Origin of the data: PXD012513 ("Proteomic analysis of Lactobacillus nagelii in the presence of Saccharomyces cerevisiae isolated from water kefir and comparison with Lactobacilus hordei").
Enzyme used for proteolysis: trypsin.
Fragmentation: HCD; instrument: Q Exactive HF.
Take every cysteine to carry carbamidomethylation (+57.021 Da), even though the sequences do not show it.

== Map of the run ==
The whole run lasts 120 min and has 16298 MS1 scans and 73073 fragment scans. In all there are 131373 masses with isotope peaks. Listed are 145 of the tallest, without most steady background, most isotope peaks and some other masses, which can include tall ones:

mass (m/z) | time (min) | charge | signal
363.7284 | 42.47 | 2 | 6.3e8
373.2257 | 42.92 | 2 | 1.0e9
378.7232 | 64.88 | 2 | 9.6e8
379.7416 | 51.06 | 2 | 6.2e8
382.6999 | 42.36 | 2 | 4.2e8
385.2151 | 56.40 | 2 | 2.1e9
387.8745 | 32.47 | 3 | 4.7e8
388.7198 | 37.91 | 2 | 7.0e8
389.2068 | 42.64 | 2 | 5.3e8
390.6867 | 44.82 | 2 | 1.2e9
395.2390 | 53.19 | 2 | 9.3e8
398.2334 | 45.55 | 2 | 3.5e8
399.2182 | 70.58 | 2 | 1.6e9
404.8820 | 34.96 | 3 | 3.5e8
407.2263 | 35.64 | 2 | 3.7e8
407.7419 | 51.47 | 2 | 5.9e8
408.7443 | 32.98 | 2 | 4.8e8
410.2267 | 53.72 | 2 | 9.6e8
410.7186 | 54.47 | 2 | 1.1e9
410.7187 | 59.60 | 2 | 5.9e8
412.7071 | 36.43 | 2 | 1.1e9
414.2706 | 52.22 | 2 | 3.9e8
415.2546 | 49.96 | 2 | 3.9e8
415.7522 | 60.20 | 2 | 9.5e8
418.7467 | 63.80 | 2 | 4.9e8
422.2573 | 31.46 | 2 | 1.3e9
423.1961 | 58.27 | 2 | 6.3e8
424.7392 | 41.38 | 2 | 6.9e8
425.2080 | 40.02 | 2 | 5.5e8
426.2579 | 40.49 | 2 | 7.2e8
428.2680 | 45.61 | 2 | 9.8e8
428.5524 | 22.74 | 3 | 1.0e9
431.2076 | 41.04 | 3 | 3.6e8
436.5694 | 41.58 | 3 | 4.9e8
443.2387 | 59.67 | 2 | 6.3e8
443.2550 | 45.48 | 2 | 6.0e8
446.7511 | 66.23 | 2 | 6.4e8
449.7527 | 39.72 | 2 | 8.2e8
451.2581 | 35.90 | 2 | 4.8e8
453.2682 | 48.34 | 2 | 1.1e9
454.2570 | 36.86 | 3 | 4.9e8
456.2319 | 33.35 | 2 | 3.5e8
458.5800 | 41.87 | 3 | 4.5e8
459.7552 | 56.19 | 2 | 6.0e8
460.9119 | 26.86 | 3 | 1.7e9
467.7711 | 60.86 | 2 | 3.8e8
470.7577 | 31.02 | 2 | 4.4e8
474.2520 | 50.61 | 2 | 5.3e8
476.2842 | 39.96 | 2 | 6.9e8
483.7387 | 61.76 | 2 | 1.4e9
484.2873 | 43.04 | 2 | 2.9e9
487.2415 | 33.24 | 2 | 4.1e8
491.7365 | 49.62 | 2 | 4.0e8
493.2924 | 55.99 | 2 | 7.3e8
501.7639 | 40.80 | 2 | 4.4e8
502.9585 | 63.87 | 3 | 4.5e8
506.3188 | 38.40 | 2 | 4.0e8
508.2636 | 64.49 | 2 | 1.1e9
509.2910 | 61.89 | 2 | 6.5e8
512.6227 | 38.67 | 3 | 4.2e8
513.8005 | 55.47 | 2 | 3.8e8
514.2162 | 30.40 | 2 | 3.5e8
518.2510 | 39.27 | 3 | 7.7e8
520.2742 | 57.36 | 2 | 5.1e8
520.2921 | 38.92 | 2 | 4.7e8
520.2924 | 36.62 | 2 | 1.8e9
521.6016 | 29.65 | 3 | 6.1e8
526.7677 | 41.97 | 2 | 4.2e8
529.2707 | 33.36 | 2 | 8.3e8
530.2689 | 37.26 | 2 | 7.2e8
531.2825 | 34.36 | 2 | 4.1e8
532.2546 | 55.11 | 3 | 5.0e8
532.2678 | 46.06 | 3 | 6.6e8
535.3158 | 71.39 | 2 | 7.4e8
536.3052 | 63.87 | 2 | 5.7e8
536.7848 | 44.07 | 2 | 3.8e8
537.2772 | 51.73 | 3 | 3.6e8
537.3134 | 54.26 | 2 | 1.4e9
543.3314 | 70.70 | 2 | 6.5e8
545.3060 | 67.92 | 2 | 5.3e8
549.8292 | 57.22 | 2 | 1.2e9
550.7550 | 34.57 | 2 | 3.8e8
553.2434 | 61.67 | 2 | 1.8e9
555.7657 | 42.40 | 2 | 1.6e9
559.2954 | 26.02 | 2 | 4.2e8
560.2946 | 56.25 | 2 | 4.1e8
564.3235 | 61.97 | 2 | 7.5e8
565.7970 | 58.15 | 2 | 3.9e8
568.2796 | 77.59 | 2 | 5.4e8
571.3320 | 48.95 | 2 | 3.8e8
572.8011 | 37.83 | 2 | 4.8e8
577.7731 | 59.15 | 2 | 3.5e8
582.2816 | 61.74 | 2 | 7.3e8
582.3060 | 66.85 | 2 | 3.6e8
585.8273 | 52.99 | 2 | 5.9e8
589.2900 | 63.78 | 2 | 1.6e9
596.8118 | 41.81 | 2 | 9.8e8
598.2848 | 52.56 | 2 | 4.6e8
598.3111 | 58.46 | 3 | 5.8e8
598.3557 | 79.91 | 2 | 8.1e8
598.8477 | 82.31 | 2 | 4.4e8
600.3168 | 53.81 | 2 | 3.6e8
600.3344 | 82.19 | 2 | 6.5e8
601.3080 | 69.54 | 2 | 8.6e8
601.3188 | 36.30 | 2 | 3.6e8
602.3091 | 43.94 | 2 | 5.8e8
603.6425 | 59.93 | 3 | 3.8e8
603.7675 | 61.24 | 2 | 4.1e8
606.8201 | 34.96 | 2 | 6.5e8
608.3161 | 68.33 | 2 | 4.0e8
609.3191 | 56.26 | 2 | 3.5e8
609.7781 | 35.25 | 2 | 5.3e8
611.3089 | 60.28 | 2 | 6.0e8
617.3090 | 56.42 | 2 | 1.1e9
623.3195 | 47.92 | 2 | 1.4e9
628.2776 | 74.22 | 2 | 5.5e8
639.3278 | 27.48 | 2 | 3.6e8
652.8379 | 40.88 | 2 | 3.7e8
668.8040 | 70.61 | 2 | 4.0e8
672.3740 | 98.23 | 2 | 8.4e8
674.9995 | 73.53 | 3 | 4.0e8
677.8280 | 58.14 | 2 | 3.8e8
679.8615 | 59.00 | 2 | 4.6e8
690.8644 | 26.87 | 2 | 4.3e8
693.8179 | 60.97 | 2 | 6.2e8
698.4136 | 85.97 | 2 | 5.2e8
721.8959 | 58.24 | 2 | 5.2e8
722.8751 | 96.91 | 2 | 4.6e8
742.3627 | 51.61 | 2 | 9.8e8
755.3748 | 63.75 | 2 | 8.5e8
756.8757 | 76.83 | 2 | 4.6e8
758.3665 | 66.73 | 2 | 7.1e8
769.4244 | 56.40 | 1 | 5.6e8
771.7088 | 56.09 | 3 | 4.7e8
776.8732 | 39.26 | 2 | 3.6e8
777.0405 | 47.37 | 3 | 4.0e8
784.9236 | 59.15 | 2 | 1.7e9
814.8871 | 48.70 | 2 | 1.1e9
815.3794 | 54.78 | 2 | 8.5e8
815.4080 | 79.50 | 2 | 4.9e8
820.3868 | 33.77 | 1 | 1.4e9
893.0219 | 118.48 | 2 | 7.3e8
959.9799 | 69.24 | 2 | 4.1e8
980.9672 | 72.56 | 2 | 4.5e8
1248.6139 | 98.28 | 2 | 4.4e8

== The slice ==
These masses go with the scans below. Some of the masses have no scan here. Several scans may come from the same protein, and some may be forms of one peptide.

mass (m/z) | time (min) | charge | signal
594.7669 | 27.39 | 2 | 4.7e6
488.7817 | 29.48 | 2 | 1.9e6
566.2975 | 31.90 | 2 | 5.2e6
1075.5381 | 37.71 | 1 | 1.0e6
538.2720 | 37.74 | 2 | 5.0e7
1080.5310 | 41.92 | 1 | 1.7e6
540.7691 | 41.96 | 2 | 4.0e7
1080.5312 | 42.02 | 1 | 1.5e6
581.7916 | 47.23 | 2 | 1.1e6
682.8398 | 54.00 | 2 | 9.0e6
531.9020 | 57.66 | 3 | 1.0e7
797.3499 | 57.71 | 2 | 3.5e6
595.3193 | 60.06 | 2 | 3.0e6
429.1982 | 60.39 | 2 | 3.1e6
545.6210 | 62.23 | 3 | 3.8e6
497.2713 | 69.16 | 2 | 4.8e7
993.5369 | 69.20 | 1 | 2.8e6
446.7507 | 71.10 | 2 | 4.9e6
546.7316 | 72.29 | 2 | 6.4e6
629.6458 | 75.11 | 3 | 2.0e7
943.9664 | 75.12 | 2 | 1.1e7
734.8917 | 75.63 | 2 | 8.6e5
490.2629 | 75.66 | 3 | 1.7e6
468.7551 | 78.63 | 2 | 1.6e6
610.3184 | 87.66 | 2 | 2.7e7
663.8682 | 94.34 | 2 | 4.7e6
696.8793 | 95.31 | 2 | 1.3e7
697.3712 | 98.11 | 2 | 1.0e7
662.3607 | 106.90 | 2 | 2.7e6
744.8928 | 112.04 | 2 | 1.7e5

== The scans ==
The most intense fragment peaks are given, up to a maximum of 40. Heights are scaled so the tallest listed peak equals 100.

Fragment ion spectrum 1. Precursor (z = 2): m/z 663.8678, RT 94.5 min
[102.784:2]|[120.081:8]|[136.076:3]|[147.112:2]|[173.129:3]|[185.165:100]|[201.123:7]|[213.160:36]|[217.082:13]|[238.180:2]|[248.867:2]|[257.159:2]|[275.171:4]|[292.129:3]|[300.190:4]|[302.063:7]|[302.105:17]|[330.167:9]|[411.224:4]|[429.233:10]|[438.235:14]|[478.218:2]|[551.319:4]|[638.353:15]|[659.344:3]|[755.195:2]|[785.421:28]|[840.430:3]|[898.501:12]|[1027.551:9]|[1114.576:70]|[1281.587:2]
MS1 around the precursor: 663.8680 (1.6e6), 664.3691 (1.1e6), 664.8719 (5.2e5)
Candidate peptides:
#1 VISEIFSLYQK [0.99]
Source protein: Transcriptional regulator (BSQ49_00880, A0A3Q8CWW5, Liquorilactobacillus hordei)
Annotated peaks: [(120.081, "immonium F"), (136.076, "immonium Y"), (147.112, "y1+"), (173.129, "internal IS-CO"), (185.165, "a2+"), (201.123, "internal IS"), (213.160, "b2+"), (217.082, "internal SE"), (257.159, "y2-H2O+"), (275.171, "y2+"), (292.129, "internal YQ"), (300.190, "b3+"), (330.167, "internal ISE"), (411.224, "b4-H2O+"), (429.233, "b4+"), (438.235, "y3+"), (551.319, "y4+"), (638.353, "y5+"), (785.421, "y6+"), (898.501, "y7+"), (1027.551, "y8+"), (1114.576, "y9+")]

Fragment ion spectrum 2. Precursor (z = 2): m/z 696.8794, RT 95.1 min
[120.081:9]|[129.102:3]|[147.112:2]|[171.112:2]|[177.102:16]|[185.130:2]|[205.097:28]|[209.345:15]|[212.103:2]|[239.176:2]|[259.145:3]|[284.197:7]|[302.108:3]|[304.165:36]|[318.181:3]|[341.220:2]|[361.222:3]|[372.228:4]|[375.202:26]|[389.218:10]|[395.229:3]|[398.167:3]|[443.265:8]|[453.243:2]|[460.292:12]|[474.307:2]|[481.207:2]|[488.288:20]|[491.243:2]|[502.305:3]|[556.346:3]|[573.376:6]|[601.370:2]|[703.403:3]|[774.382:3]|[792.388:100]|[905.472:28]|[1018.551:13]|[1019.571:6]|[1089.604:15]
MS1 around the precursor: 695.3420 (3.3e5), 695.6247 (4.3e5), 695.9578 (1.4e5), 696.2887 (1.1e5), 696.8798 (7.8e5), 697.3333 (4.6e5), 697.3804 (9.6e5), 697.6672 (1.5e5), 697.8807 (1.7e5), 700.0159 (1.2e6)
Candidate peptides:
#1 GFVALLPNGETFK [0.99]
Source protein: DUF2969 domain-containing protein (BSQ49_07000, A0A3S6QPQ6, Liquorilactobacillus hordei)
Annotated peaks: [(120.081, "immonium F"), (129.102, "y1-H2O+"), (147.112, "y1+"), (171.112, "internal VA"), (177.102, "a2+"), (185.130, "internal AL"), (205.097, "b2+"), (212.103, "internal PN"), (284.197, "internal VAL"), (304.165, "b3+"), (318.181, "internal FVA"), (375.202, "b4+"), (395.229, "y3+"), (398.167, "internal PNGE"), (453.243, "y8++"), (460.292, "a5+"), (488.288, "b5+"), (573.376, "a6+"), (601.370, "b6+"), (774.382, "y7-H2O+"), (792.388, "y7+"), (905.472, "y8+"), (1018.551, "y9+")]

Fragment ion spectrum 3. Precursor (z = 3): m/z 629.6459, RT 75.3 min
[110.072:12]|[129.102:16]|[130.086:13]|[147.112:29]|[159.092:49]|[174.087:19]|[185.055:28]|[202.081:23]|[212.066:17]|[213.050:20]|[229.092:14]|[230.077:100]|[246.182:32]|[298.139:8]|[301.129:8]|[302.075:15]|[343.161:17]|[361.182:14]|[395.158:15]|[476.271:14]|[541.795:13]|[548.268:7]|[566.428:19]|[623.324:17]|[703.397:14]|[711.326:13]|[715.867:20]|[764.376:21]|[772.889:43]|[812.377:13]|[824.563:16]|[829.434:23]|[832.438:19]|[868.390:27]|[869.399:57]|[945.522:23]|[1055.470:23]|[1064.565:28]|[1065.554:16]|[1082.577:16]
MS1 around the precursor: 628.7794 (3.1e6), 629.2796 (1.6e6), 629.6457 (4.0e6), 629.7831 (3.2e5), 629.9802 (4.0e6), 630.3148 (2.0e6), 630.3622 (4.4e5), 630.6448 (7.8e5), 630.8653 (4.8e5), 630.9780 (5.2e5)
Candidate peptides:
#1 DNLNNAYHLENLTEVK [0.99]
Source protein: Transcriptional regulator (BSQ49_00880, A0A3Q8CWW5, Liquorilactobacillus hordei)
Annotated peaks: [(110.072, "immonium H"), (129.102, "y1-H2O+"), (130.086, "y1-NH3+"), (147.112, "y1+"), (202.081, "a2+"), (212.066, "b2-H2O+"), (213.050, "b2-NH3+"), (229.092, "internal NN"), (230.077, "b2+"), (246.182, "y2+"), (301.129, "internal YH"), (343.161, "b3+"), (476.271, "y4+"), (541.795, "y9++"), (623.324, "y10++"), (703.397, "y6+"), (715.867, "y12++"), (764.376, "y13-NH3++"), (772.889, "y13++"), (812.377, "b14-H2O++"), (829.434, "y14++"), (832.438, "y7+"), (945.522, "y8+"), (1064.565, "y9-H2O+"), (1065.554, "y9-NH3+"), (1082.577, "y9+")]

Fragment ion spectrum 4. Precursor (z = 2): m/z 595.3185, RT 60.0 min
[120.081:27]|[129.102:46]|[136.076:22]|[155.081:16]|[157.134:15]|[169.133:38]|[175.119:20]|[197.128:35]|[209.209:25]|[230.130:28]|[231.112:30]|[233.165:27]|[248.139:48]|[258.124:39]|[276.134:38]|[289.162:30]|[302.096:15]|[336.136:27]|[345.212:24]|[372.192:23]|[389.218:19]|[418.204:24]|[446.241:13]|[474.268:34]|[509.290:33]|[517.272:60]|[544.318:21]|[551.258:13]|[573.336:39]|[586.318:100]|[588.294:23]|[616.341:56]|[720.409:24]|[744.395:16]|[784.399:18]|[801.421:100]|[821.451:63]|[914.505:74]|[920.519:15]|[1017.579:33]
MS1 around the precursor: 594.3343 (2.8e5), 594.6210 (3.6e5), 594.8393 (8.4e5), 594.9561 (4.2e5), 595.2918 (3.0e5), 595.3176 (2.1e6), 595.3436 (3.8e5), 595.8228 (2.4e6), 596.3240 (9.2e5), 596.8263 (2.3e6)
Candidate peptides:
#1 QFIGQVVENR [0.99]
Source protein: Arc-like DNA binding domain-containing protein (BSQ49_10495, A0A3S6QR95, Liquorilactobacillus hordei)
Annotated peaks: [(120.081, "immonium F"), (175.119, "y1+"), (248.139, "a2+"), (258.124, "b2-H2O+"), (276.134, "b2+"), (289.162, "y2+"), (372.192, "b3-NH3+"), (389.218, "b3+"), (418.204, "y3+"), (446.241, "b4+"), (517.272, "y4+"), (586.318, "prec-H2O++"), (616.341, "y5+"), (744.395, "y6+"), (784.399, "y7-NH3+"), (801.421, "y7+"), (914.505, "y8+")]

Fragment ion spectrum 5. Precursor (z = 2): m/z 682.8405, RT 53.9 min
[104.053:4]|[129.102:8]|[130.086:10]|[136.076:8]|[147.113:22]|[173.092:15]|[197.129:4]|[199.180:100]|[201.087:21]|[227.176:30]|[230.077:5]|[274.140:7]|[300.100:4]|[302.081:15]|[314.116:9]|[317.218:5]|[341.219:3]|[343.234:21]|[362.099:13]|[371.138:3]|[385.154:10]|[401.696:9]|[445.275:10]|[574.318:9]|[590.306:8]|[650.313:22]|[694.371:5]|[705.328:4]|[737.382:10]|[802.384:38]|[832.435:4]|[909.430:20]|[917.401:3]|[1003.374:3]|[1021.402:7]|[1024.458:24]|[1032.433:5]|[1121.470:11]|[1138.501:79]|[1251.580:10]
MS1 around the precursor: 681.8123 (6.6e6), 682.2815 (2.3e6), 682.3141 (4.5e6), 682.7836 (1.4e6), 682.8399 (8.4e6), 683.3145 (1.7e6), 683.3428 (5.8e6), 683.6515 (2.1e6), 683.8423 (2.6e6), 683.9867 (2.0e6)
Candidate peptides:
#1 IINDGDYEQGLK [0.99]
Source protein: Transcriptional regulator (BSQ49_00880, A0A3Q8CWW5, Liquorilactobacillus hordei)
Annotated peaks: [(129.102, "y1-H2O+"), (130.086, "y1-NH3+"), (136.076, "immonium Y"), (147.113, "y1+"), (199.180, "a2+"), (227.176, "b2+"), (230.077, "internal ND"), (317.218, "y3+"), (341.219, "b3+"), (445.275, "y4+"), (574.318, "y5+"), (737.382, "y6+"), (909.430, "y8+"), (1024.458, "y9+"), (1121.470, "y10-NH3+"), (1138.501, "y10+"), (1251.580, "y11+")]

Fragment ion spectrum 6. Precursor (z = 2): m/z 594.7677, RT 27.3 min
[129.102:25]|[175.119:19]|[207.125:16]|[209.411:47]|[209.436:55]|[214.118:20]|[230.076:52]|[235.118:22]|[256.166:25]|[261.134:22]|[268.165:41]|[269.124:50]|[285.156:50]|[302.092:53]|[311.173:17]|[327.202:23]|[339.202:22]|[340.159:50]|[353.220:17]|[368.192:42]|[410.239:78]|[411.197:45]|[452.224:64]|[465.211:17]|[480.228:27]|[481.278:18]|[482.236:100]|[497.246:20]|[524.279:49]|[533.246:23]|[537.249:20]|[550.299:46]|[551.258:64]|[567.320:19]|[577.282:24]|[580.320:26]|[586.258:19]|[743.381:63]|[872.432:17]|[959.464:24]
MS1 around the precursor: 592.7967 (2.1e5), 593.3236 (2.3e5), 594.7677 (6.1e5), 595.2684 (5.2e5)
Candidate peptides:
#1 DNSEYKNYR [0.99]
Source protein: Transcriptional regulator (BSQ49_00880, A0A3Q8CWW5, Liquorilactobacillus hordei)
Annotated peaks: [(175.119, "y1+"), (230.076, "b2+"), (452.224, "y3+"), (480.228, "y7++"), (537.249, "y8++"), (580.320, "y4+"), (586.258, "prec-NH3++"), (743.381, "y5+"), (872.432, "y6+"), (959.464, "y7+")]

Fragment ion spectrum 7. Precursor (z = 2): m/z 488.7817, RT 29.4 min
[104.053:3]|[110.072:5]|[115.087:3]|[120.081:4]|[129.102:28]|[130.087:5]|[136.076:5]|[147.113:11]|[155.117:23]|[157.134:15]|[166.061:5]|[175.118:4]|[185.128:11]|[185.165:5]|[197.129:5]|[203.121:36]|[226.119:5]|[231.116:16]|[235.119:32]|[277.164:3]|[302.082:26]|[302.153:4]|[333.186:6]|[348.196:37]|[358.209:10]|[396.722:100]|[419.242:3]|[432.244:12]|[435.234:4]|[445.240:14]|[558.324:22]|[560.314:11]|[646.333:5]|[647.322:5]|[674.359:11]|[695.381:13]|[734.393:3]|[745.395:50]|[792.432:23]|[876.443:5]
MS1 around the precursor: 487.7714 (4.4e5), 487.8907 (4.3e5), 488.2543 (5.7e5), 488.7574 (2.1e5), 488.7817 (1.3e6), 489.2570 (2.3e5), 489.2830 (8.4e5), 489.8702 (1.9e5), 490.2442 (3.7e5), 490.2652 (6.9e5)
Candidate peptides:
#1 LAPHISPNK [0.99]
Source protein: Phosphatidate cytidylyltransferase (BSQ49_06725, A0A3Q8C9K9, Liquorilactobacillus hordei)
Annotated peaks: [(110.072, "immonium H"), (129.102, "y1-H2O+"), (130.087, "y1-NH3+"), (147.113, "y1+"), (157.134, "a2+"), (185.128, "b2+"), (235.119, "internal PH"), (348.196, "y6++"), (358.209, "y3+"), (396.722, "y7++"), (419.242, "b4+"), (432.244, "y8++"), (435.234, "internal PHIS"), (445.240, "y4+"), (558.324, "y5+"), (646.333, "internal PHISPN"), (695.381, "y6+"), (792.432, "y7+")]

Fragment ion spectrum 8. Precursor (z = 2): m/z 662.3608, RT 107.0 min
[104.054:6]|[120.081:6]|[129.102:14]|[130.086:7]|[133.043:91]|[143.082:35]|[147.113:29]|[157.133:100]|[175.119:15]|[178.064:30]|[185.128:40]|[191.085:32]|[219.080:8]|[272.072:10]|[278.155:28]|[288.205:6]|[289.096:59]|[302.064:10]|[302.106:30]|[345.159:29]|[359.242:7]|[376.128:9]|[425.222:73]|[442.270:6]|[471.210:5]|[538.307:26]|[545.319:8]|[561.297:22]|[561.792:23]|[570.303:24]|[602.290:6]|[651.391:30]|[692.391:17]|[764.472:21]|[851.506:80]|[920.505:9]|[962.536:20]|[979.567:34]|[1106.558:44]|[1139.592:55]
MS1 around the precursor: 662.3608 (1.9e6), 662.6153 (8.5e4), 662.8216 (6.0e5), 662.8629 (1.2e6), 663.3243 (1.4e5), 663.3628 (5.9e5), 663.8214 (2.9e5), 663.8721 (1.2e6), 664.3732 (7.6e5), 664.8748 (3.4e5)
Candidate peptides:
#1 ALCQSILIFMK [0.99]
Source protein: Transcriptional regulator (BSQ49_00880, A0A3Q8CWW5, Liquorilactobacillus hordei)
Annotated peaks: [(104.054, "immonium M"), (120.081, "immonium F"), (129.102, "y1-H2O+"), (130.086, "y1-NH3+"), (133.043, "immonium C(cam)"), (147.113, "y1+"), (157.133, "a2+"), (185.128, "b2+"), (278.155, "y2+"), (289.096, "internal CQ"), (345.159, "b3+"), (376.128, "internal CQS"), (425.222, "y3+"), (442.270, "internal QSIL"), (538.307, "y4+"), (561.297, "y9-H2O++"), (561.792, "y9-NH3++"), (570.303, "y9++"), (651.391, "y5+"), (764.472, "y6+"), (851.506, "y7+"), (962.536, "y8-NH3+"), (979.567, "y8+"), (1139.592, "y9+")]

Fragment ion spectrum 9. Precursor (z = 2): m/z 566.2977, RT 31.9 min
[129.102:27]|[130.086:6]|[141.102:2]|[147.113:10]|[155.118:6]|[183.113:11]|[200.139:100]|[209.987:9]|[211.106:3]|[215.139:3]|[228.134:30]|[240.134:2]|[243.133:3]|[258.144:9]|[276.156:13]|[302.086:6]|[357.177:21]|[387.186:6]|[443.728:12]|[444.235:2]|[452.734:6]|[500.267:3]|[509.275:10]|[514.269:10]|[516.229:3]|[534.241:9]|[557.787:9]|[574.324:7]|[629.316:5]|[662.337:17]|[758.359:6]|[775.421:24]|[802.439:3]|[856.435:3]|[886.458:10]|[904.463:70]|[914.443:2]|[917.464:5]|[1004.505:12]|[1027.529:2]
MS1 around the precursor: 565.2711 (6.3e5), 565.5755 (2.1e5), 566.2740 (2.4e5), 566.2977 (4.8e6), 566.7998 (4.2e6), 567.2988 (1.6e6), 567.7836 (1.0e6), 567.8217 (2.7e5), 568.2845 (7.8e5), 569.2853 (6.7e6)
Candidate peptides:
#1 NIEIKEEEK [0.99]
Source protein: DUF2969 domain-containing protein (BSQ49_07000, A0A3S6QPQ6, Liquorilactobacillus hordei)
Annotated peaks: [(129.102, "y1-H2O+"), (130.086, "y1-NH3+"), (147.113, "y1+"), (200.139, "a2+"), (211.106, "b2-NH3+"), (215.139, "internal IE-CO"), (228.134, "b2+"), (243.133, "internal IE"), (258.144, "y2-H2O+"), (276.156, "y2+"), (357.177, "b3+"), (387.186, "y3-H2O+"), (443.728, "y7-H2O++"), (452.734, "y7++"), (500.267, "y8-H2O++"), (509.275, "y8++"), (516.229, "y4-H2O+"), (534.241, "y4+"), (557.787, "prec-NH3++"), (662.337, "y5+"), (775.421, "y6+"), (856.435, "b7+"), (886.458, "y7-H2O+"), (904.463, "y7+")]

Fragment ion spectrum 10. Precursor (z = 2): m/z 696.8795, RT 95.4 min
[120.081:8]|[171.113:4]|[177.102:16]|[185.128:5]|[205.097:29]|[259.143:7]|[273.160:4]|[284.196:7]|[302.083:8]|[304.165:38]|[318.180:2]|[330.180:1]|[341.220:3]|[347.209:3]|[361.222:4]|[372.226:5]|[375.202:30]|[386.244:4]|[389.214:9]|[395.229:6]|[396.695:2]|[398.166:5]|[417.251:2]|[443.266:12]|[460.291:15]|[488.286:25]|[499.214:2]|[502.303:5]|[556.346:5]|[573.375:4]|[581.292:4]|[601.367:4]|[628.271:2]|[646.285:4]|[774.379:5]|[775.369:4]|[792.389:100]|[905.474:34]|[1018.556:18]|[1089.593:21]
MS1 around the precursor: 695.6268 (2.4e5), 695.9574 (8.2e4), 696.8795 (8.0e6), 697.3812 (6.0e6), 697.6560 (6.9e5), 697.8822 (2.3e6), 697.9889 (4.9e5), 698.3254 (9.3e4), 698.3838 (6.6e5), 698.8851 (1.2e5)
Same precursor as scan 2 and at about the same time. Shared peaks include scan 2's b3+, b4+, b5+, b6+, y3+, y7+, y8+ and y9+.
Candidate peptides:
#1 GFVALLPNGETFK [0.99]
Source protein: DUF2969 domain-containing protein (BSQ49_07000, A0A3S6QPQ6, Liquorilactobacillus hordei)
Annotated peaks: [(120.081, "immonium F"), (171.113, "internal VA"), (177.102, "a2+"), (185.128, "internal AL"), (205.097, "b2+"), (284.196, "internal VAL"), (304.165, "b3+"), (318.180, "internal FVA"), (347.209, "a4+"), (375.202, "b4+"), (395.229, "y3+"), (396.695, "y7++"), (398.166, "internal PNGE"), (460.291, "a5+"), (488.286, "b5+"), (499.214, "internal PNGET"), (573.375, "a6+"), (581.292, "y5+"), (601.367, "b6+"), (646.285, "internal PNGETF"), (774.379, "y7-H2O+"), (792.389, "y7+"), (905.474, "y8+"), (1018.556, "y9+"), (1089.593, "y10+")]

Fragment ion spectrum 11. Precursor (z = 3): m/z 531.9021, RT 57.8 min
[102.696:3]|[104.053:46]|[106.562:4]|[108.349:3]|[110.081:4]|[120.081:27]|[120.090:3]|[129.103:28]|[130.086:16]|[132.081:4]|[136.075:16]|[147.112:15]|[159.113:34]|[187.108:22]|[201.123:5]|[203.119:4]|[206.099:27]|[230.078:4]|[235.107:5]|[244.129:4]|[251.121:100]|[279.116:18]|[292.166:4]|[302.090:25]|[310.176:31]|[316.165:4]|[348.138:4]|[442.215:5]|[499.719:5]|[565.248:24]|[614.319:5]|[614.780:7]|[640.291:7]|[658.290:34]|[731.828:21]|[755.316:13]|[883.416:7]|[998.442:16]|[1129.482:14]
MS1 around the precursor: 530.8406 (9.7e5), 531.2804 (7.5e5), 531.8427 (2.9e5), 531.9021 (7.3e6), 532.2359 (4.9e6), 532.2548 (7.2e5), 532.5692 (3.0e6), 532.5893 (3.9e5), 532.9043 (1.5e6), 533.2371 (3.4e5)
Candidate peptides:
#1 MFSVMDKDNSEYK [0.99]
Source protein: Transcriptional regulator (BSQ49_00880, A0A3Q8CWW5, Liquorilactobacillus hordei)
Annotated peaks: [(104.053, "immonium M"), (120.081, "immonium F"), (129.103, "y1-H2O+"), (130.086, "y1-NH3+"), (136.075, "immonium Y"), (147.112, "y1+"), (159.113, "internal SV-CO"), (187.108, "internal SV"), (230.078, "internal DN"), (235.107, "internal FS"), (244.129, "internal DK"), (251.121, "a2+"), (279.116, "b2+"), (292.166, "y2-H2O+"), (310.176, "y2+"), (348.138, "b3-H2O+"), (442.215, "y7++"), (499.719, "y8++"), (565.248, "y9++"), (614.780, "y10++"), (640.291, "y5+"), (658.290, "y11++"), (731.828, "y12++"), (755.316, "y6+"), (883.416, "y7+"), (998.442, "y8+"), (1129.482, "y9+")]

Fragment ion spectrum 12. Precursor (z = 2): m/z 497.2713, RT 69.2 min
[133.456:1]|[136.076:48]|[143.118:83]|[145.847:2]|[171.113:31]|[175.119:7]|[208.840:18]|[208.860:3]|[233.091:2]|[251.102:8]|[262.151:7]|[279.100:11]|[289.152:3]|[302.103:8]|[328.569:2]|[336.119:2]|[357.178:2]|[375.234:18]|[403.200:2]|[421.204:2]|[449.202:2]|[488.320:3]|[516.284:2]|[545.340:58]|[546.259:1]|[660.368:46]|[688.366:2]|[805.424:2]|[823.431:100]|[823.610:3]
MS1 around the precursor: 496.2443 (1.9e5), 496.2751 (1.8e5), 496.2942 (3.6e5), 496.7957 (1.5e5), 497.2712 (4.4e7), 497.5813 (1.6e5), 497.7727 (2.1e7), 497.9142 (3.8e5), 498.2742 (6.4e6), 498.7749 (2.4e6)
Candidate peptides:
#1 AVYDGLLSR [0.99]
Source protein: Transcriptional regulator (BSQ49_00880, A0A3Q8CWW5, Liquorilactobacillus hordei)
Annotated peaks: [(136.076, "immonium Y"), (143.118, "a2+"), (171.113, "b2+"), (175.119, "y1+"), (251.102, "internal YD-CO"), (262.151, "y2+"), (279.100, "internal YD"), (336.119, "internal YDG"), (375.234, "y3+"), (449.202, "b4+"), (488.320, "y4+"), (545.340, "y5+"), (660.368, "y6+"), (805.424, "y7-H2O+"), (823.431, "y7+")]

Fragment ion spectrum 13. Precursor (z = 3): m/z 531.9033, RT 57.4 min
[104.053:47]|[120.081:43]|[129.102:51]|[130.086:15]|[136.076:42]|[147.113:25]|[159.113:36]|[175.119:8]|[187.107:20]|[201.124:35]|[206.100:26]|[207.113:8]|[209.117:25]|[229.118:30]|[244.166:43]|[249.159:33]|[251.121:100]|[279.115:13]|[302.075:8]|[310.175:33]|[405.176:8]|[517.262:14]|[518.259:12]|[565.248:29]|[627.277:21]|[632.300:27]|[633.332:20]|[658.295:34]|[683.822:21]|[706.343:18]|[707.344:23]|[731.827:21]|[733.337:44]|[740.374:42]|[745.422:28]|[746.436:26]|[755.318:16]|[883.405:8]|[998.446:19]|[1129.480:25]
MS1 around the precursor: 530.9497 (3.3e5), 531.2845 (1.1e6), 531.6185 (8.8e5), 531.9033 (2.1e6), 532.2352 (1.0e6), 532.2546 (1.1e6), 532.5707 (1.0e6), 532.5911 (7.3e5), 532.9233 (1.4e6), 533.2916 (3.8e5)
Same precursor as scan 11 and at about the same time. The peaks in common include that scan's y2+, y6+, y7+, y8+, y9+, y9++, y11++ and y12++.
Candidate peptides:
#1 MFSVMDKDNSEYK [0.99]
Source protein: Transcriptional regulator (BSQ49_00880, A0A3Q8CWW5, Liquorilactobacillus hordei)
Annotated peaks: [(104.053, "immonium M"), (120.081, "immonium F"), (129.102, "y1-H2O+"), (130.086, "y1-NH3+"), (136.076, "immonium Y"), (147.113, "y1+"), (159.113, "internal SV-CO"), (187.107, "internal SV"), (251.121, "a2+"), (279.115, "b2+"), (310.175, "y2+"), (565.248, "y9++"), (658.295, "y11++"), (731.827, "y12++"), (755.318, "y6+"), (883.405, "y7+"), (998.446, "y8+"), (1129.480, "y9+")]

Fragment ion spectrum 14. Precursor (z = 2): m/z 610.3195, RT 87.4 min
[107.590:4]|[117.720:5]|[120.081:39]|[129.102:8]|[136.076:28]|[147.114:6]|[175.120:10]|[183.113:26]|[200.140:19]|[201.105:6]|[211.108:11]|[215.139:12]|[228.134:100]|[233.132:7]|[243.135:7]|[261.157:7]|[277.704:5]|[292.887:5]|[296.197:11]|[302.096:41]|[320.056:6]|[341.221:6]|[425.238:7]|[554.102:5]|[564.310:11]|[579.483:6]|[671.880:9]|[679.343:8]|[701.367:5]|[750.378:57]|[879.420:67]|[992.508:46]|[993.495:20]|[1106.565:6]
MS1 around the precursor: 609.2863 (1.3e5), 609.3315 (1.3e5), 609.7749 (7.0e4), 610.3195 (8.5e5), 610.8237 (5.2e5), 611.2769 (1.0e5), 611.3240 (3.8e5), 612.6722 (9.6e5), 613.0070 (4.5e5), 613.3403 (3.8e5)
Candidate peptides:
#1 LNIEADEFLR [0.99]
Source protein: Transcriptional regulator (BSQ49_00880, A0A3Q8CWW5, Liquorilactobacillus hordei)
Annotated peaks: [(120.081, "immonium F"), (175.120, "y1+"), (200.140, "a2+"), (211.108, "b2-NH3+"), (215.139, "internal IE-CO"), (228.134, "b2+"), (243.135, "internal IE"), (341.221, "b3+"), (564.310, "y4+"), (679.343, "y5+"), (750.378, "y6+"), (879.420, "y7+"), (992.508, "y8+"), (1106.565, "y9+")]

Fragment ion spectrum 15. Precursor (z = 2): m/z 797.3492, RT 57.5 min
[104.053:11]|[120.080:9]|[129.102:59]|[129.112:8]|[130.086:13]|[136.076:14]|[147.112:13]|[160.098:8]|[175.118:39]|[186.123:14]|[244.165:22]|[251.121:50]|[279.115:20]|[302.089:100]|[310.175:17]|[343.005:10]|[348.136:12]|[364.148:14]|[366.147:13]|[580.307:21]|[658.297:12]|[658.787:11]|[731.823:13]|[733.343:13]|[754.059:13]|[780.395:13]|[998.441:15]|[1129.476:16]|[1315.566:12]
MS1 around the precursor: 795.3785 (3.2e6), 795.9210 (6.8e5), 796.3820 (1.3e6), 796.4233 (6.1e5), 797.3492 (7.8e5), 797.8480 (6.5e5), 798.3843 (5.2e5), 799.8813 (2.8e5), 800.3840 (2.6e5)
The same neutral mass as scan 11, in a different charge state and at about the same time. Shared peaks include scan 11's b2+, y1+, y2+, y8+, y9+, y11++ and y12++.
Candidate peptides:
#1 MFSVMDKDNSEYK [0.99]
Source protein: Transcriptional regulator (BSQ49_00880, A0A3Q8CWW5, Liquorilactobacillus hordei)
Annotated peaks: [(104.053, "immonium M"), (120.080, "immonium F"), (129.102, "y1-H2O+"), (130.086, "y1-NH3+"), (136.076, "immonium Y"), (147.112, "y1+"), (251.121, "a2+"), (279.115, "b2+"), (310.175, "y2+"), (348.136, "b3-H2O+"), (366.147, "b3+"), (658.297, "y11++"), (731.823, "y12++"), (998.441, "y8+"), (1129.476, "y9+"), (1315.566, "y11+")]

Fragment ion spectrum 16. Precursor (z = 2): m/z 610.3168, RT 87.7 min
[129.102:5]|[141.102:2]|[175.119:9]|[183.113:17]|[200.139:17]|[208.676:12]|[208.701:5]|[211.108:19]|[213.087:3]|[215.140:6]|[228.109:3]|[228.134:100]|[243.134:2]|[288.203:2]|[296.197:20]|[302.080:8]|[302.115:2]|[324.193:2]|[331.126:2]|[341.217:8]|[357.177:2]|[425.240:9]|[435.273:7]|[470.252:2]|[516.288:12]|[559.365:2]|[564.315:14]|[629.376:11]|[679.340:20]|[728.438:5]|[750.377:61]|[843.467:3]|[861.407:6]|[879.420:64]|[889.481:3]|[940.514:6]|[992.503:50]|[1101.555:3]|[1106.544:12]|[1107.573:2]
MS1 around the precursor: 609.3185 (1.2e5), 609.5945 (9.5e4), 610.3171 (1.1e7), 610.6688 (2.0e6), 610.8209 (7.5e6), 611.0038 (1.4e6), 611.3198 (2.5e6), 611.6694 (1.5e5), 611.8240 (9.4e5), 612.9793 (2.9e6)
The same precursor as scan 14 and at about the same time. Shared peaks include that scan's b3+, y1+, y4+, y5+, y6+, y7+, y8+ and y9+.
Candidate peptides:
#1 LNIEADEFLR [0.99]
Source protein: Transcriptional regulator (BSQ49_00880, A0A3Q8CWW5, Liquorilactobacillus hordei)
Annotated peaks: [(175.119, "y1+"), (200.139, "a2+"), (211.108, "b2-NH3+"), (215.140, "internal IE-CO"), (228.134, "b2+"), (243.134, "internal IE"), (288.203, "y2+"), (324.193, "b3-NH3+"), (341.217, "b3+"), (357.177, "internal NIE"), (435.273, "y3+"), (564.315, "y4+"), (679.340, "y5+"), (750.377, "y6+"), (861.407, "y7-H2O+"), (879.420, "y7+"), (992.503, "y8+"), (1106.544, "y9+")]

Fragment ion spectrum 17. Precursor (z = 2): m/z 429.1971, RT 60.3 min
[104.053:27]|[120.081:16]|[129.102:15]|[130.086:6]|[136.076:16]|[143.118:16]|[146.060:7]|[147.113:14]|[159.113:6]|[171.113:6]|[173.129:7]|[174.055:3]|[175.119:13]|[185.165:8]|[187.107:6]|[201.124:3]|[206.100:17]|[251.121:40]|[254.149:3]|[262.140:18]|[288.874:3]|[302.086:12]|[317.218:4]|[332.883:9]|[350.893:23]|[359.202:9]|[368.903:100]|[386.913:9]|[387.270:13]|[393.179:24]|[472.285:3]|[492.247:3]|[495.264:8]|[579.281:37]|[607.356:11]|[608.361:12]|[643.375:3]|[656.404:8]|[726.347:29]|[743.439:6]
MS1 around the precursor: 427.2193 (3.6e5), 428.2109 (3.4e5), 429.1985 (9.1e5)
Compared with scan 15, this peptide measures about 736.30 Da lighter. Recurring here: scan 15's y1+. Moved by the same mass: that scan's y8+ to 262.140 (y2+ here), y9+ to 393.179 (y3+ here).
Candidate peptides:
#1 MFSVMDK [0.99]
Source protein: Transcriptional regulator (BSQ49_00880, A0A3Q8CWW5, Liquorilactobacillus hordei)
Annotated peaks: [(104.053, "immonium M"), (120.081, "immonium F"), (129.102, "y1-H2O+"), (130.086, "y1-NH3+"), (147.113, "y1+"), (251.121, "a2+"), (262.140, "y2+"), (393.179, "y3+"), (492.247, "y4+"), (579.281, "y5+"), (726.347, "y6+")]

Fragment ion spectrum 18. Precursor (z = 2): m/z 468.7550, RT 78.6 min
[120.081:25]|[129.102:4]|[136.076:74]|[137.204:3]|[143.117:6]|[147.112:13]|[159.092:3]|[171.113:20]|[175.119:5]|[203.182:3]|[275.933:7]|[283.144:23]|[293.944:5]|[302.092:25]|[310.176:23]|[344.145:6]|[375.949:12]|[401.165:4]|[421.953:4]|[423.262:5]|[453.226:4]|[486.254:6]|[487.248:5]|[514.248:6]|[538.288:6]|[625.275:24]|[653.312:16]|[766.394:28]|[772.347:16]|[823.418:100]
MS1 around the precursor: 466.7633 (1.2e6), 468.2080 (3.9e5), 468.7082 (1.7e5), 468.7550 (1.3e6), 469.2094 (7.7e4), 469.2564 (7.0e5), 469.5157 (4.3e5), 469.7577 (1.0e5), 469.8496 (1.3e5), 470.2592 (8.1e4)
Candidate peptides:
#1 IGLDDLYK [0.99]
Source protein: Transcriptional regulator (BSQ49_00880, A0A3Q8CWW5, Liquorilactobacillus hordei)
Annotated peaks: [(129.102, "y1-H2O+"), (136.076, "immonium Y"), (143.117, "a2+"), (147.112, "y1+"), (171.113, "b2+"), (310.176, "y2+"), (344.145, "internal LDD"), (401.165, "internal GLDD"), (423.262, "y3+"), (486.254, "a5+"), (514.248, "b5+"), (538.288, "y4+"), (653.312, "y5+"), (766.394, "y6+"), (823.418, "y7+")]

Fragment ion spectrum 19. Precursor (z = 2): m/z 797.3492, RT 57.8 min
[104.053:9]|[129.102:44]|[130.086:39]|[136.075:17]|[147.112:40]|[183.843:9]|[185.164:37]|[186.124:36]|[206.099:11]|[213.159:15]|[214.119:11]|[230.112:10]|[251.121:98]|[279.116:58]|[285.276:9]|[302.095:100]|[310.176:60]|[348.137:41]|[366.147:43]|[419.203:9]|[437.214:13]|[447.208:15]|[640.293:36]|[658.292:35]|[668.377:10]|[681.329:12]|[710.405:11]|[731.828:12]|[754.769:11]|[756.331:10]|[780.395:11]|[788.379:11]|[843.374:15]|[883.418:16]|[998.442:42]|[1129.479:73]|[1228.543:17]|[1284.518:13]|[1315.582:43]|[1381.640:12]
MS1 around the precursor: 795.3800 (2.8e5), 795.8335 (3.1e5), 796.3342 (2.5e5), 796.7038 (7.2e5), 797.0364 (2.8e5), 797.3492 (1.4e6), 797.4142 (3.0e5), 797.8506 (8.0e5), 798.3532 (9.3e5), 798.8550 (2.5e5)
The same precursor as scan 15 and at about the same time. The peaks in common include scan 15's b3+, y1+, y2+, y8+, y9+, y11+, y11++ and y12++.
Candidate peptides:
#1 MFSVMDKDNSEYK [0.99]
Source protein: Transcriptional regulator (BSQ49_00880, A0A3Q8CWW5, Liquorilactobacillus hordei)
Annotated peaks: [(104.053, "immonium M"), (129.102, "y1-H2O+"), (130.086, "y1-NH3+"), (136.075, "immonium Y"), (147.112, "y1+"), (251.121, "a2+"), (279.116, "b2+"), (310.176, "y2+"), (348.137, "b3-H2O+"), (366.147, "b3+"), (447.208, "b4-H2O+"), (640.293, "y5+"), (658.292, "y11++"), (731.828, "y12++"), (883.418, "y7+"), (998.442, "y8+"), (1129.479, "y9+"), (1228.543, "y10+"), (1284.518, "b11+"), (1315.582, "y11+")]

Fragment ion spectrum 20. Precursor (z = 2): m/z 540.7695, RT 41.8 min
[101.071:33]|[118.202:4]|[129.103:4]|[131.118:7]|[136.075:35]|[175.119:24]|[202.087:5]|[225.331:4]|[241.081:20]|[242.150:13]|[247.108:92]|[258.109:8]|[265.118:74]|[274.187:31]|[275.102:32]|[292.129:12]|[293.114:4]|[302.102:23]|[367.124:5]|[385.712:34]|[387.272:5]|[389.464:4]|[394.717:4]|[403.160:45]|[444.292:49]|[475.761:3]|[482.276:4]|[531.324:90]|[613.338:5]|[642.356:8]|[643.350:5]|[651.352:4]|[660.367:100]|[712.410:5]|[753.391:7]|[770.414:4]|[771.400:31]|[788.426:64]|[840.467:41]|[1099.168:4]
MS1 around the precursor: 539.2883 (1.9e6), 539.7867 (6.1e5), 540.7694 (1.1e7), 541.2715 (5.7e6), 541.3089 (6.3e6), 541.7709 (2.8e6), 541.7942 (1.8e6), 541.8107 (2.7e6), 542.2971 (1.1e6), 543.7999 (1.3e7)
Candidate peptides:
#1 EYQESGLVR [0.99]
Source protein: Transcriptional regulator (BSQ49_00880, A0A3Q8CWW5, Liquorilactobacillus hordei)
Annotated peaks: [(101.071, "immonium Q"), (136.075, "immonium Y"), (175.119, "y1+"), (258.109, "internal QE"), (265.118, "a2+"), (274.187, "y2+"), (275.102, "b2-H2O+"), (292.129, "internal YQ"), (293.114, "b2+"), (385.712, "y7-H2O++"), (387.272, "y3+"), (394.717, "y7++"), (403.160, "b3-H2O+"), (444.292, "y4+"), (531.324, "y5+"), (642.356, "y6-H2O+"), (660.367, "y6+"), (770.414, "y7-H2O+"), (771.400, "y7-NH3+"), (788.426, "y7+")]

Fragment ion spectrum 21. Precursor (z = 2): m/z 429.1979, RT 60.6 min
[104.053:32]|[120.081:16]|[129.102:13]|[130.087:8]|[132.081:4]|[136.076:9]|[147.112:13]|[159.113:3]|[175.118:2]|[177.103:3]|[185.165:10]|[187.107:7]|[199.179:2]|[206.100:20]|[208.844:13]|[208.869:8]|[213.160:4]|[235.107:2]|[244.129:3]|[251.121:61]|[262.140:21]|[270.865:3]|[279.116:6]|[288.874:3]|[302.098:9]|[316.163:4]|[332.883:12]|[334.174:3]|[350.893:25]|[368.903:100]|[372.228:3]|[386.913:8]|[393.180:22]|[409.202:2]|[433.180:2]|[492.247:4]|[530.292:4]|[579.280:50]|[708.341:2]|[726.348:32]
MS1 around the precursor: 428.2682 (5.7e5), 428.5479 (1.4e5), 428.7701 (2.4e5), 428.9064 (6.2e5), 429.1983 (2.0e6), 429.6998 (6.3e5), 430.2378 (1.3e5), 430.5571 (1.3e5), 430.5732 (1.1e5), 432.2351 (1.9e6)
Same precursor as scan 17 and at about the same time. Recurring here: that scan's y1+, y2+, y3+, y4+, y5+ and y6+.
Candidate peptides:
#1 MFSVMDK [0.99]
Source protein: Transcriptional regulator (BSQ49_00880, A0A3Q8CWW5, Liquorilactobacillus hordei)
Annotated peaks: [(104.053, "immonium M"), (120.081, "immonium F"), (129.102, "y1-H2O+"), (130.087, "y1-NH3+"), (147.112, "y1+"), (159.113, "internal SV-CO"), (187.107, "internal SV"), (235.107, "internal FS"), (244.129, "y2-H2O+"), (251.121, "a2+"), (262.140, "y2+"), (279.116, "b2+"), (316.163, "internal FSV-H2O"), (334.174, "internal FSV"), (393.180, "y3+"), (492.247, "y4+"), (579.280, "y5+"), (708.341, "y6-H2O+"), (726.348, "y6+")]

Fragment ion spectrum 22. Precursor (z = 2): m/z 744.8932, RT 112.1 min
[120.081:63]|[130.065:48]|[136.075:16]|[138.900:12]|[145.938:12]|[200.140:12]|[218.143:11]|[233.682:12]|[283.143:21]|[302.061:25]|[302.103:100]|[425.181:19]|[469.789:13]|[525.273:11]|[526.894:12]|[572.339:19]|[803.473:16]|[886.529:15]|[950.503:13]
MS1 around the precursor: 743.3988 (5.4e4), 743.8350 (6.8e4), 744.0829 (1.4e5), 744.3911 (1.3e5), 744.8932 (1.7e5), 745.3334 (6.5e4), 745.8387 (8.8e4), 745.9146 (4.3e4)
Candidate peptides:
#1 FYNLM[+15.9949]LIATVMR as its M+1 isotope [0.65]
Source protein: Transcriptional regulator (BSQ49_00880, A0A3Q8CWW5, Liquorilactobacillus hordei), if the peptide is right
Annotated peaks: [(120.081, "immonium F"), (136.075, "immonium Y"), (283.143, "a2+"), (425.181, "b3+"), (803.473, "y7+"), (950.503, "y8+")]

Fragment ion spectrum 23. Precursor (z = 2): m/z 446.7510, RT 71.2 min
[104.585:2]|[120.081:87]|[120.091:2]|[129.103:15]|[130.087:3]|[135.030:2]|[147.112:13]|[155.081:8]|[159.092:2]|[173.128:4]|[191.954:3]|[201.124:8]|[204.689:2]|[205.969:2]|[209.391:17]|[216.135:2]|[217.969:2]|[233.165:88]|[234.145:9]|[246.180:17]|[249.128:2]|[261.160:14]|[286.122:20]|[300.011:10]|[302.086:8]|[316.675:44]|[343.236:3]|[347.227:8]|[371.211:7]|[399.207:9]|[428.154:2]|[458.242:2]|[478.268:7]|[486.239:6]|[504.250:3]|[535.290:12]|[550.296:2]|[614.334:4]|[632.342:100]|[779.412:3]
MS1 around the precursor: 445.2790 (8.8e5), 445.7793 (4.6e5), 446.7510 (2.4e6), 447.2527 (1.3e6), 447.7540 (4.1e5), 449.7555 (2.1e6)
Candidate peptides:
#1 FLPGMLSK [0.99]
Source protein: Ribulose-phosphate 3-epimerase (rpe, A0A3S6QPU7, Liquorilactobacillus hordei)
Annotated peaks: [(120.081, "immonium F"), (129.103, "y1-H2O+"), (130.087, "y1-NH3+"), (147.112, "y1+"), (155.081, "internal PG"), (173.128, "internal LS-CO"), (201.124, "internal LS"), (216.135, "y2-H2O+"), (233.165, "a2+"), (234.145, "y2+"), (261.160, "b2+"), (286.122, "internal PGM"), (316.675, "y6++"), (347.227, "y3+"), (399.207, "internal LPGM"), (478.268, "y4+"), (486.239, "internal PGMLS"), (535.290, "y5+"), (614.334, "y6-H2O+"), (632.342, "y6+")]

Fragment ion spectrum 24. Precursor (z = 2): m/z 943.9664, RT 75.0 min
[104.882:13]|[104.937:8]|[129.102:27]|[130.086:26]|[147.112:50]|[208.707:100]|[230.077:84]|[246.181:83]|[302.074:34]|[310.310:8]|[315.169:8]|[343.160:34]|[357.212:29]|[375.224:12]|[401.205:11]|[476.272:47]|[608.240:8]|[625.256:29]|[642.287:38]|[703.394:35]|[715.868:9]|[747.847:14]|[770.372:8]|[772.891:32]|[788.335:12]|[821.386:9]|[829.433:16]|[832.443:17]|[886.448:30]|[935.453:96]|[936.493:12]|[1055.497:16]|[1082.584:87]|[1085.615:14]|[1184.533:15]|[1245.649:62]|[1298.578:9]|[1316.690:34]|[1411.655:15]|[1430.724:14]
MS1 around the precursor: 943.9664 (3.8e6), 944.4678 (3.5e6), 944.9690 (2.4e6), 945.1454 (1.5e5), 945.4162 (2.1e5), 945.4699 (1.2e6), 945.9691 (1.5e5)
Same neutral mass as scan 3, in a different charge state and at about the same time. Shared peaks include scan 3's y2+, y4+, y6+, y7+, y9+, y12++, y13++ and y14++.
Candidate peptides:
#1 DNLNNAYHLENLTEVK [0.99]
Source protein: Transcriptional regulator (BSQ49_00880, A0A3Q8CWW5, Liquorilactobacillus hordei)
Annotated peaks: [(129.102, "y1-H2O+"), (130.086, "y1-NH3+"), (147.112, "y1+"), (230.077, "b2+"), (246.181, "y2+"), (315.169, "a3+"), (343.160, "b3+"), (357.212, "y3-H2O+"), (375.224, "y3+"), (476.272, "y4+"), (625.256, "b6-NH3+"), (642.287, "b6+"), (703.394, "y6+"), (715.868, "y12++"), (747.847, "b13-H2O++"), (772.891, "y13++"), (821.386, "b14++"), (829.433, "y14++"), (832.443, "y7+"), (886.448, "y15++"), (935.453, "prec-NH3++"), (1055.497, "b9+"), (1082.584, "y9+"), (1184.533, "b10+"), (1245.649, "y10+"), (1298.578, "b11+"), (1316.690, "y11+"), (1411.655, "b12+"), (1430.724, "y12+")]

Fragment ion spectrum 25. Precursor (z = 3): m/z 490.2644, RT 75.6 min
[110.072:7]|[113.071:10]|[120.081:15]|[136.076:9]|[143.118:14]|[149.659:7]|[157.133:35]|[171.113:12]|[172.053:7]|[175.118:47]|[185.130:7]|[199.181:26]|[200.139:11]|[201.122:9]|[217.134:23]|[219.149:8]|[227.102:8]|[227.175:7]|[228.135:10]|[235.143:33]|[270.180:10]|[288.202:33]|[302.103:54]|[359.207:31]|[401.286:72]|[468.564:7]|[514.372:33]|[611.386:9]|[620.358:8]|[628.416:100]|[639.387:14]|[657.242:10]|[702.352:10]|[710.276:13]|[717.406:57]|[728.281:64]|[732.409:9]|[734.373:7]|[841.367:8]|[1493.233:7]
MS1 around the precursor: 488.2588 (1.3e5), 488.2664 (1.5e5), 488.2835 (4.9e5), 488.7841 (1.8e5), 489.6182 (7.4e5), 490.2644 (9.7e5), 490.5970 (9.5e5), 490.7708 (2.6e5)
Candidate peptides:
#1 TSSHDEAINLLIR [0.99]
Source protein: DUF2969 domain-containing protein (BSQ49_07000, A0A3S6QPQ6, Liquorilactobacillus hordei)
Annotated peaks: [(110.072, "immonium H"), (157.133, "internal AI-CO"), (175.118, "y1+"), (185.130, "internal AI"), (199.181, "internal LL-CO"), (200.139, "internal IN-CO"), (227.175, "internal LL"), (228.135, "internal IN"), (288.202, "y2+"), (401.286, "y3+"), (514.372, "y4+"), (611.386, "y5-NH3+"), (628.416, "y5+"), (657.242, "b6+"), (710.276, "b7-H2O+"), (728.281, "b7+"), (841.367, "b8+")]

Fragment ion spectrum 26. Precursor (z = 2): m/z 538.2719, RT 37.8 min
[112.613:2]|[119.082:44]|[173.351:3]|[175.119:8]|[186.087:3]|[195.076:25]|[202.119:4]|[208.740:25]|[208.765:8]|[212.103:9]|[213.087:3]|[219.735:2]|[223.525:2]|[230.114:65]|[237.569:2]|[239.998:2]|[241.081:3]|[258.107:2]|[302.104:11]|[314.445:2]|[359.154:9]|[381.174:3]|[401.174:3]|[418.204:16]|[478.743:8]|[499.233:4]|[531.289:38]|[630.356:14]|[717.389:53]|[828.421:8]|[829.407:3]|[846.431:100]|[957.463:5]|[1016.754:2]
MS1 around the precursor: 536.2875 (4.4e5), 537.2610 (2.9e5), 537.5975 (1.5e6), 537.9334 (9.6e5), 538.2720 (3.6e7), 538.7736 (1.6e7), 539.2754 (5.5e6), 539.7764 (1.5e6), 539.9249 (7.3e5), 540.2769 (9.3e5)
Candidate peptides:
#1 TQESVLNER [0.99]
Source protein: Transcriptional regulator (BSQ49_00880, A0A3Q8CWW5, Liquorilactobacillus hordei)
Annotated peaks: [(175.119, "y1+"), (202.119, "a2+"), (212.103, "b2-H2O+"), (213.087, "b2-NH3+"), (230.114, "b2+"), (258.107, "internal QE"), (359.154, "b3+"), (401.174, "y3-NH3+"), (418.204, "y3+"), (478.743, "y8-H2O++"), (531.289, "y4+"), (630.356, "y5+"), (717.389, "y6+"), (828.421, "y7-H2O+"), (829.407, "y7-NH3+"), (846.431, "y7+"), (957.463, "y8-NH3+")]

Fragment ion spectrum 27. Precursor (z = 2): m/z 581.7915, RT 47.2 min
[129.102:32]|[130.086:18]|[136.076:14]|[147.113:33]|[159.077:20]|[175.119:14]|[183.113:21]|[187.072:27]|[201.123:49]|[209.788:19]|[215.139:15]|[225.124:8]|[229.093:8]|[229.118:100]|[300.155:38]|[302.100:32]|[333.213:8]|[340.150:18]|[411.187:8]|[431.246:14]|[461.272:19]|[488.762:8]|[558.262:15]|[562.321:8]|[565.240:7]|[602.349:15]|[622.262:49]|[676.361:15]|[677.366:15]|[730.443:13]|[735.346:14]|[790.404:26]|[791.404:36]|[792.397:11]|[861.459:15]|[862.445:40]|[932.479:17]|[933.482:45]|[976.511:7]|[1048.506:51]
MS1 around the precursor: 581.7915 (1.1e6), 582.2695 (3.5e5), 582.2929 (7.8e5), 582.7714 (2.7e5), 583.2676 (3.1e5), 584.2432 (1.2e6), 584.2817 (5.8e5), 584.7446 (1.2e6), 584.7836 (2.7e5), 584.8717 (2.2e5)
Candidate peptides:
#1 GEDMKLDNLK [0.99]
Source protein: Transcriptional regulator (BSQ49_00880, A0A3Q8CWW5, Liquorilactobacillus hordei)
Annotated peaks: [(129.102, "y1-H2O+"), (130.086, "y1-NH3+"), (147.113, "y1+"), (159.077, "a2+"), (187.072, "b2+"), (302.100, "b3+"), (431.246, "y7++"), (488.762, "y8++"), (602.349, "y5+"), (730.443, "y6+"), (976.511, "y8+")]

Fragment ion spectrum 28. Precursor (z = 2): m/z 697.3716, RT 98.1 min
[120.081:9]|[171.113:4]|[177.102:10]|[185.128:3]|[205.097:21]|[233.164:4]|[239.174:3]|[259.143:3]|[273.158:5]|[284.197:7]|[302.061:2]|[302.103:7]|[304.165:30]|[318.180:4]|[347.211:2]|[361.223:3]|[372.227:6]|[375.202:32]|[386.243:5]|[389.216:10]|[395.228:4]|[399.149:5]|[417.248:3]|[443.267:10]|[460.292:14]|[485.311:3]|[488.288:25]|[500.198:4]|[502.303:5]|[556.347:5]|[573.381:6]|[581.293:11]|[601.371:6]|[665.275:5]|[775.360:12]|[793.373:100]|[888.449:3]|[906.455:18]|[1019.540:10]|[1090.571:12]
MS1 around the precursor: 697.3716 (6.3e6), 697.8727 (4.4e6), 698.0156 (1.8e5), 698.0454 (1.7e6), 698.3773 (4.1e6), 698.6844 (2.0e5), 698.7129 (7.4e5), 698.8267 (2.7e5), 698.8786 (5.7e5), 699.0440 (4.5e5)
Against scan 10, this peptide measures about 0.98 Da heavier. Recurring here: scan 10's b2+, b3+, b4+, b5+, b6+, y3+ and y5+. Moved by the same mass: scan 10's y7+ to 793.373, y8+ to 906.455, y9+ to 1019.540, y10+ to 1090.571.
Candidate peptides:
#1 GFVALLPN[+0.9840]GETFK [0.98]
Source protein: DUF2969 domain-containing protein (BSQ49_07000, A0A3S6QPQ6, Liquorilactobacillus hordei)
Annotated peaks: [(120.081, "immonium F"), (171.113, "internal VA"), (177.102, "a2+"), (185.128, "internal AL"), (205.097, "b2+"), (284.197, "internal VAL"), (304.165, "b3+"), (318.180, "internal FVA"), (347.211, "a4+"), (375.202, "b4+"), (395.228, "y3+"), (399.149, "internal PN[+0.9840]GE"), (460.292, "a5+"), (488.288, "b5+"), (500.198, "internal PN[+0.9840]GET"), (581.293, "y5+"), (601.371, "b6+"), (775.360, "y7-H2O+"), (793.373, "y7+"), (888.449, "y8-H2O+"), (906.455, "y8+"), (1019.540, "y9+"), (1090.571, "y10+")]

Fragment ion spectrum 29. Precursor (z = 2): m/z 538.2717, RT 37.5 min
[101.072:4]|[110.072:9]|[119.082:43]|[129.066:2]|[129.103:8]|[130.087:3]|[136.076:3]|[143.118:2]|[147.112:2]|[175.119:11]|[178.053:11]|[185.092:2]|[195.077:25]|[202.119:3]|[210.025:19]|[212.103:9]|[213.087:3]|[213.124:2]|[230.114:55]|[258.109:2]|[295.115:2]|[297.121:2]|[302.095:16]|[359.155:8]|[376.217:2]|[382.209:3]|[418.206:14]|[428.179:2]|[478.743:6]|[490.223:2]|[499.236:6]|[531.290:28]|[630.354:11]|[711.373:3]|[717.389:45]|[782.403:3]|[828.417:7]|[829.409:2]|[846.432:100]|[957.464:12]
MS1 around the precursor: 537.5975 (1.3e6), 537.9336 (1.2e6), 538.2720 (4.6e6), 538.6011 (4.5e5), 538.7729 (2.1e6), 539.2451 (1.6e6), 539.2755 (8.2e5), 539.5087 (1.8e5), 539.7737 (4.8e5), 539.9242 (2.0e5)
Same precursor as scan 26 and at about the same time. Recurring here: scan 26's b2+, b3+, y1+, y3+, y4+, y5+, y6+ and y7+.
Candidate peptides:
#1 TQESVLNER [0.99]
Source protein: Transcriptional regulator (BSQ49_00880, A0A3Q8CWW5, Liquorilactobacillus hordei)
Annotated peaks: [(101.072, "immonium Q"), (175.119, "y1+"), (202.119, "a2+"), (212.103, "b2-H2O+"), (213.087, "b2-NH3+"), (230.114, "b2+"), (258.109, "internal QE"), (359.155, "b3+"), (418.206, "y3+"), (428.179, "b4-H2O+"), (478.743, "y8-H2O++"), (531.290, "y4+"), (630.354, "y5+"), (717.389, "y6+"), (828.417, "y7-H2O+"), (829.409, "y7-NH3+"), (846.432, "y7+"), (957.464, "y8-NH3+")]

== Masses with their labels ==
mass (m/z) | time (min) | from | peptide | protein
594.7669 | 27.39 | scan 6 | DNSEYKNYR | Transcriptional regulator (A0A3Q8CWW5)
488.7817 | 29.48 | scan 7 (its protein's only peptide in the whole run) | LAPHISPNK | Phosphatidate cytidylyltransferase (A0A3Q8C9K9) (rests on one peptide)
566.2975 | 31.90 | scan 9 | NIEIKEEEK | DUF2969 domain-containing protein (A0A3S6QPQ6)
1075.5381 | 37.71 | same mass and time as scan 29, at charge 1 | TQESVLNER | Transcriptional regulator (A0A3Q8CWW5)
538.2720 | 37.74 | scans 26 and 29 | TQESVLNER | Transcriptional regulator (A0A3Q8CWW5)
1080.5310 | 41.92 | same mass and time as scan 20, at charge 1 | EYQESGLVR | Transcriptional regulator (A0A3Q8CWW5)
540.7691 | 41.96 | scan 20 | EYQESGLVR | Transcriptional regulator (A0A3Q8CWW5)
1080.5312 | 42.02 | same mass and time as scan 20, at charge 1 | EYQESGLVR | Transcriptional regulator (A0A3Q8CWW5)
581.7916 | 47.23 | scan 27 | GEDMKLDNLK | Transcriptional regulator (A0A3Q8CWW5)
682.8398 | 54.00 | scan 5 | IINDGDYEQGLK | Transcriptional regulator (A0A3Q8CWW5)
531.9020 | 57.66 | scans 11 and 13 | MFSVMDKDNSEYK | Transcriptional regulator (A0A3Q8CWW5)
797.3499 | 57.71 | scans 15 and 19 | MFSVMDKDNSEYK | Transcriptional regulator (A0A3Q8CWW5)
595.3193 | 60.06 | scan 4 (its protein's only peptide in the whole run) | QFIGQVVENR | Arc-like DNA binding domain-containing protein (A0A3S6QR95) (rests on one peptide)
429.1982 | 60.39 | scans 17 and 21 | MFSVMDK | Transcriptional regulator (A0A3Q8CWW5)
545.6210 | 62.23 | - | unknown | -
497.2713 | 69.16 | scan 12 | AVYDGLLSR | Transcriptional regulator (A0A3Q8CWW5)
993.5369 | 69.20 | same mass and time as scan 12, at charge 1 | AVYDGLLSR | Transcriptional regulator (A0A3Q8CWW5)
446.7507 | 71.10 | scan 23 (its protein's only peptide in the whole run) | FLPGMLSK | rpe (rests on one peptide)
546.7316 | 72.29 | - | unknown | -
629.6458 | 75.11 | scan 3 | DNLNNAYHLENLTEVK | Transcriptional regulator (A0A3Q8CWW5)
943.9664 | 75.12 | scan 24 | DNLNNAYHLENLTEVK | Transcriptional regulator (A0A3Q8CWW5)
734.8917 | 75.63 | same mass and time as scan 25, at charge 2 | TSSHDEAINLLIR | DUF2969 domain-containing protein (A0A3S6QPQ6)
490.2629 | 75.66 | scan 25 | TSSHDEAINLLIR | DUF2969 domain-containing protein (A0A3S6QPQ6)
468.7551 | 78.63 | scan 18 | IGLDDLYK | Transcriptional regulator (A0A3Q8CWW5)
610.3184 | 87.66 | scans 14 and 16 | LNIEADEFLR | Transcriptional regulator (A0A3Q8CWW5)
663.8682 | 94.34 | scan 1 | VISEIFSLYQK | Transcriptional regulator (A0A3Q8CWW5)
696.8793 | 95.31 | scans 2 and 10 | GFVALLPNGETFK | DUF2969 domain-containing protein (A0A3S6QPQ6)
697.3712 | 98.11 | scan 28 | GFVALLPN[+0.9840]GETFK | DUF2969 domain-containing protein (A0A3S6QPQ6)
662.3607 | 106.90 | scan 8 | ALCQSILIFMK | Transcriptional regulator (A0A3Q8CWW5)
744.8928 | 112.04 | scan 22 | FYNLM[+15.9949]LIATVMR as its M+1 isotope (uncertain) | Transcriptional regulator (A0A3Q8CWW5), if the peptide is right

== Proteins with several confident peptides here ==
- Scans 1, 3, 5, 6, 8, 11, 12, 13, 14, 15, 16, 17, 18, 19, 20, 21, 24, 26, 27 and 29: 13 peptides of Transcriptional regulator (BSQ49_00880, A0A3Q8CWW5, Liquorilactobacillus hordei). These scans cover residues 20-28, 53-94, 103-111, 129-137, 185-194, 197-207 and 245-275 of its 300 residues. Scan 22 may belong here too.
- Scans 2, 9, 10, 25 and 28: 3 peptides of DUF2969 domain-containing protein (BSQ49_07000, A0A3S6QPQ6, Liquorilactobacillus hordei). These scans cover residues 7-15 and 41-66 of its 74 residues.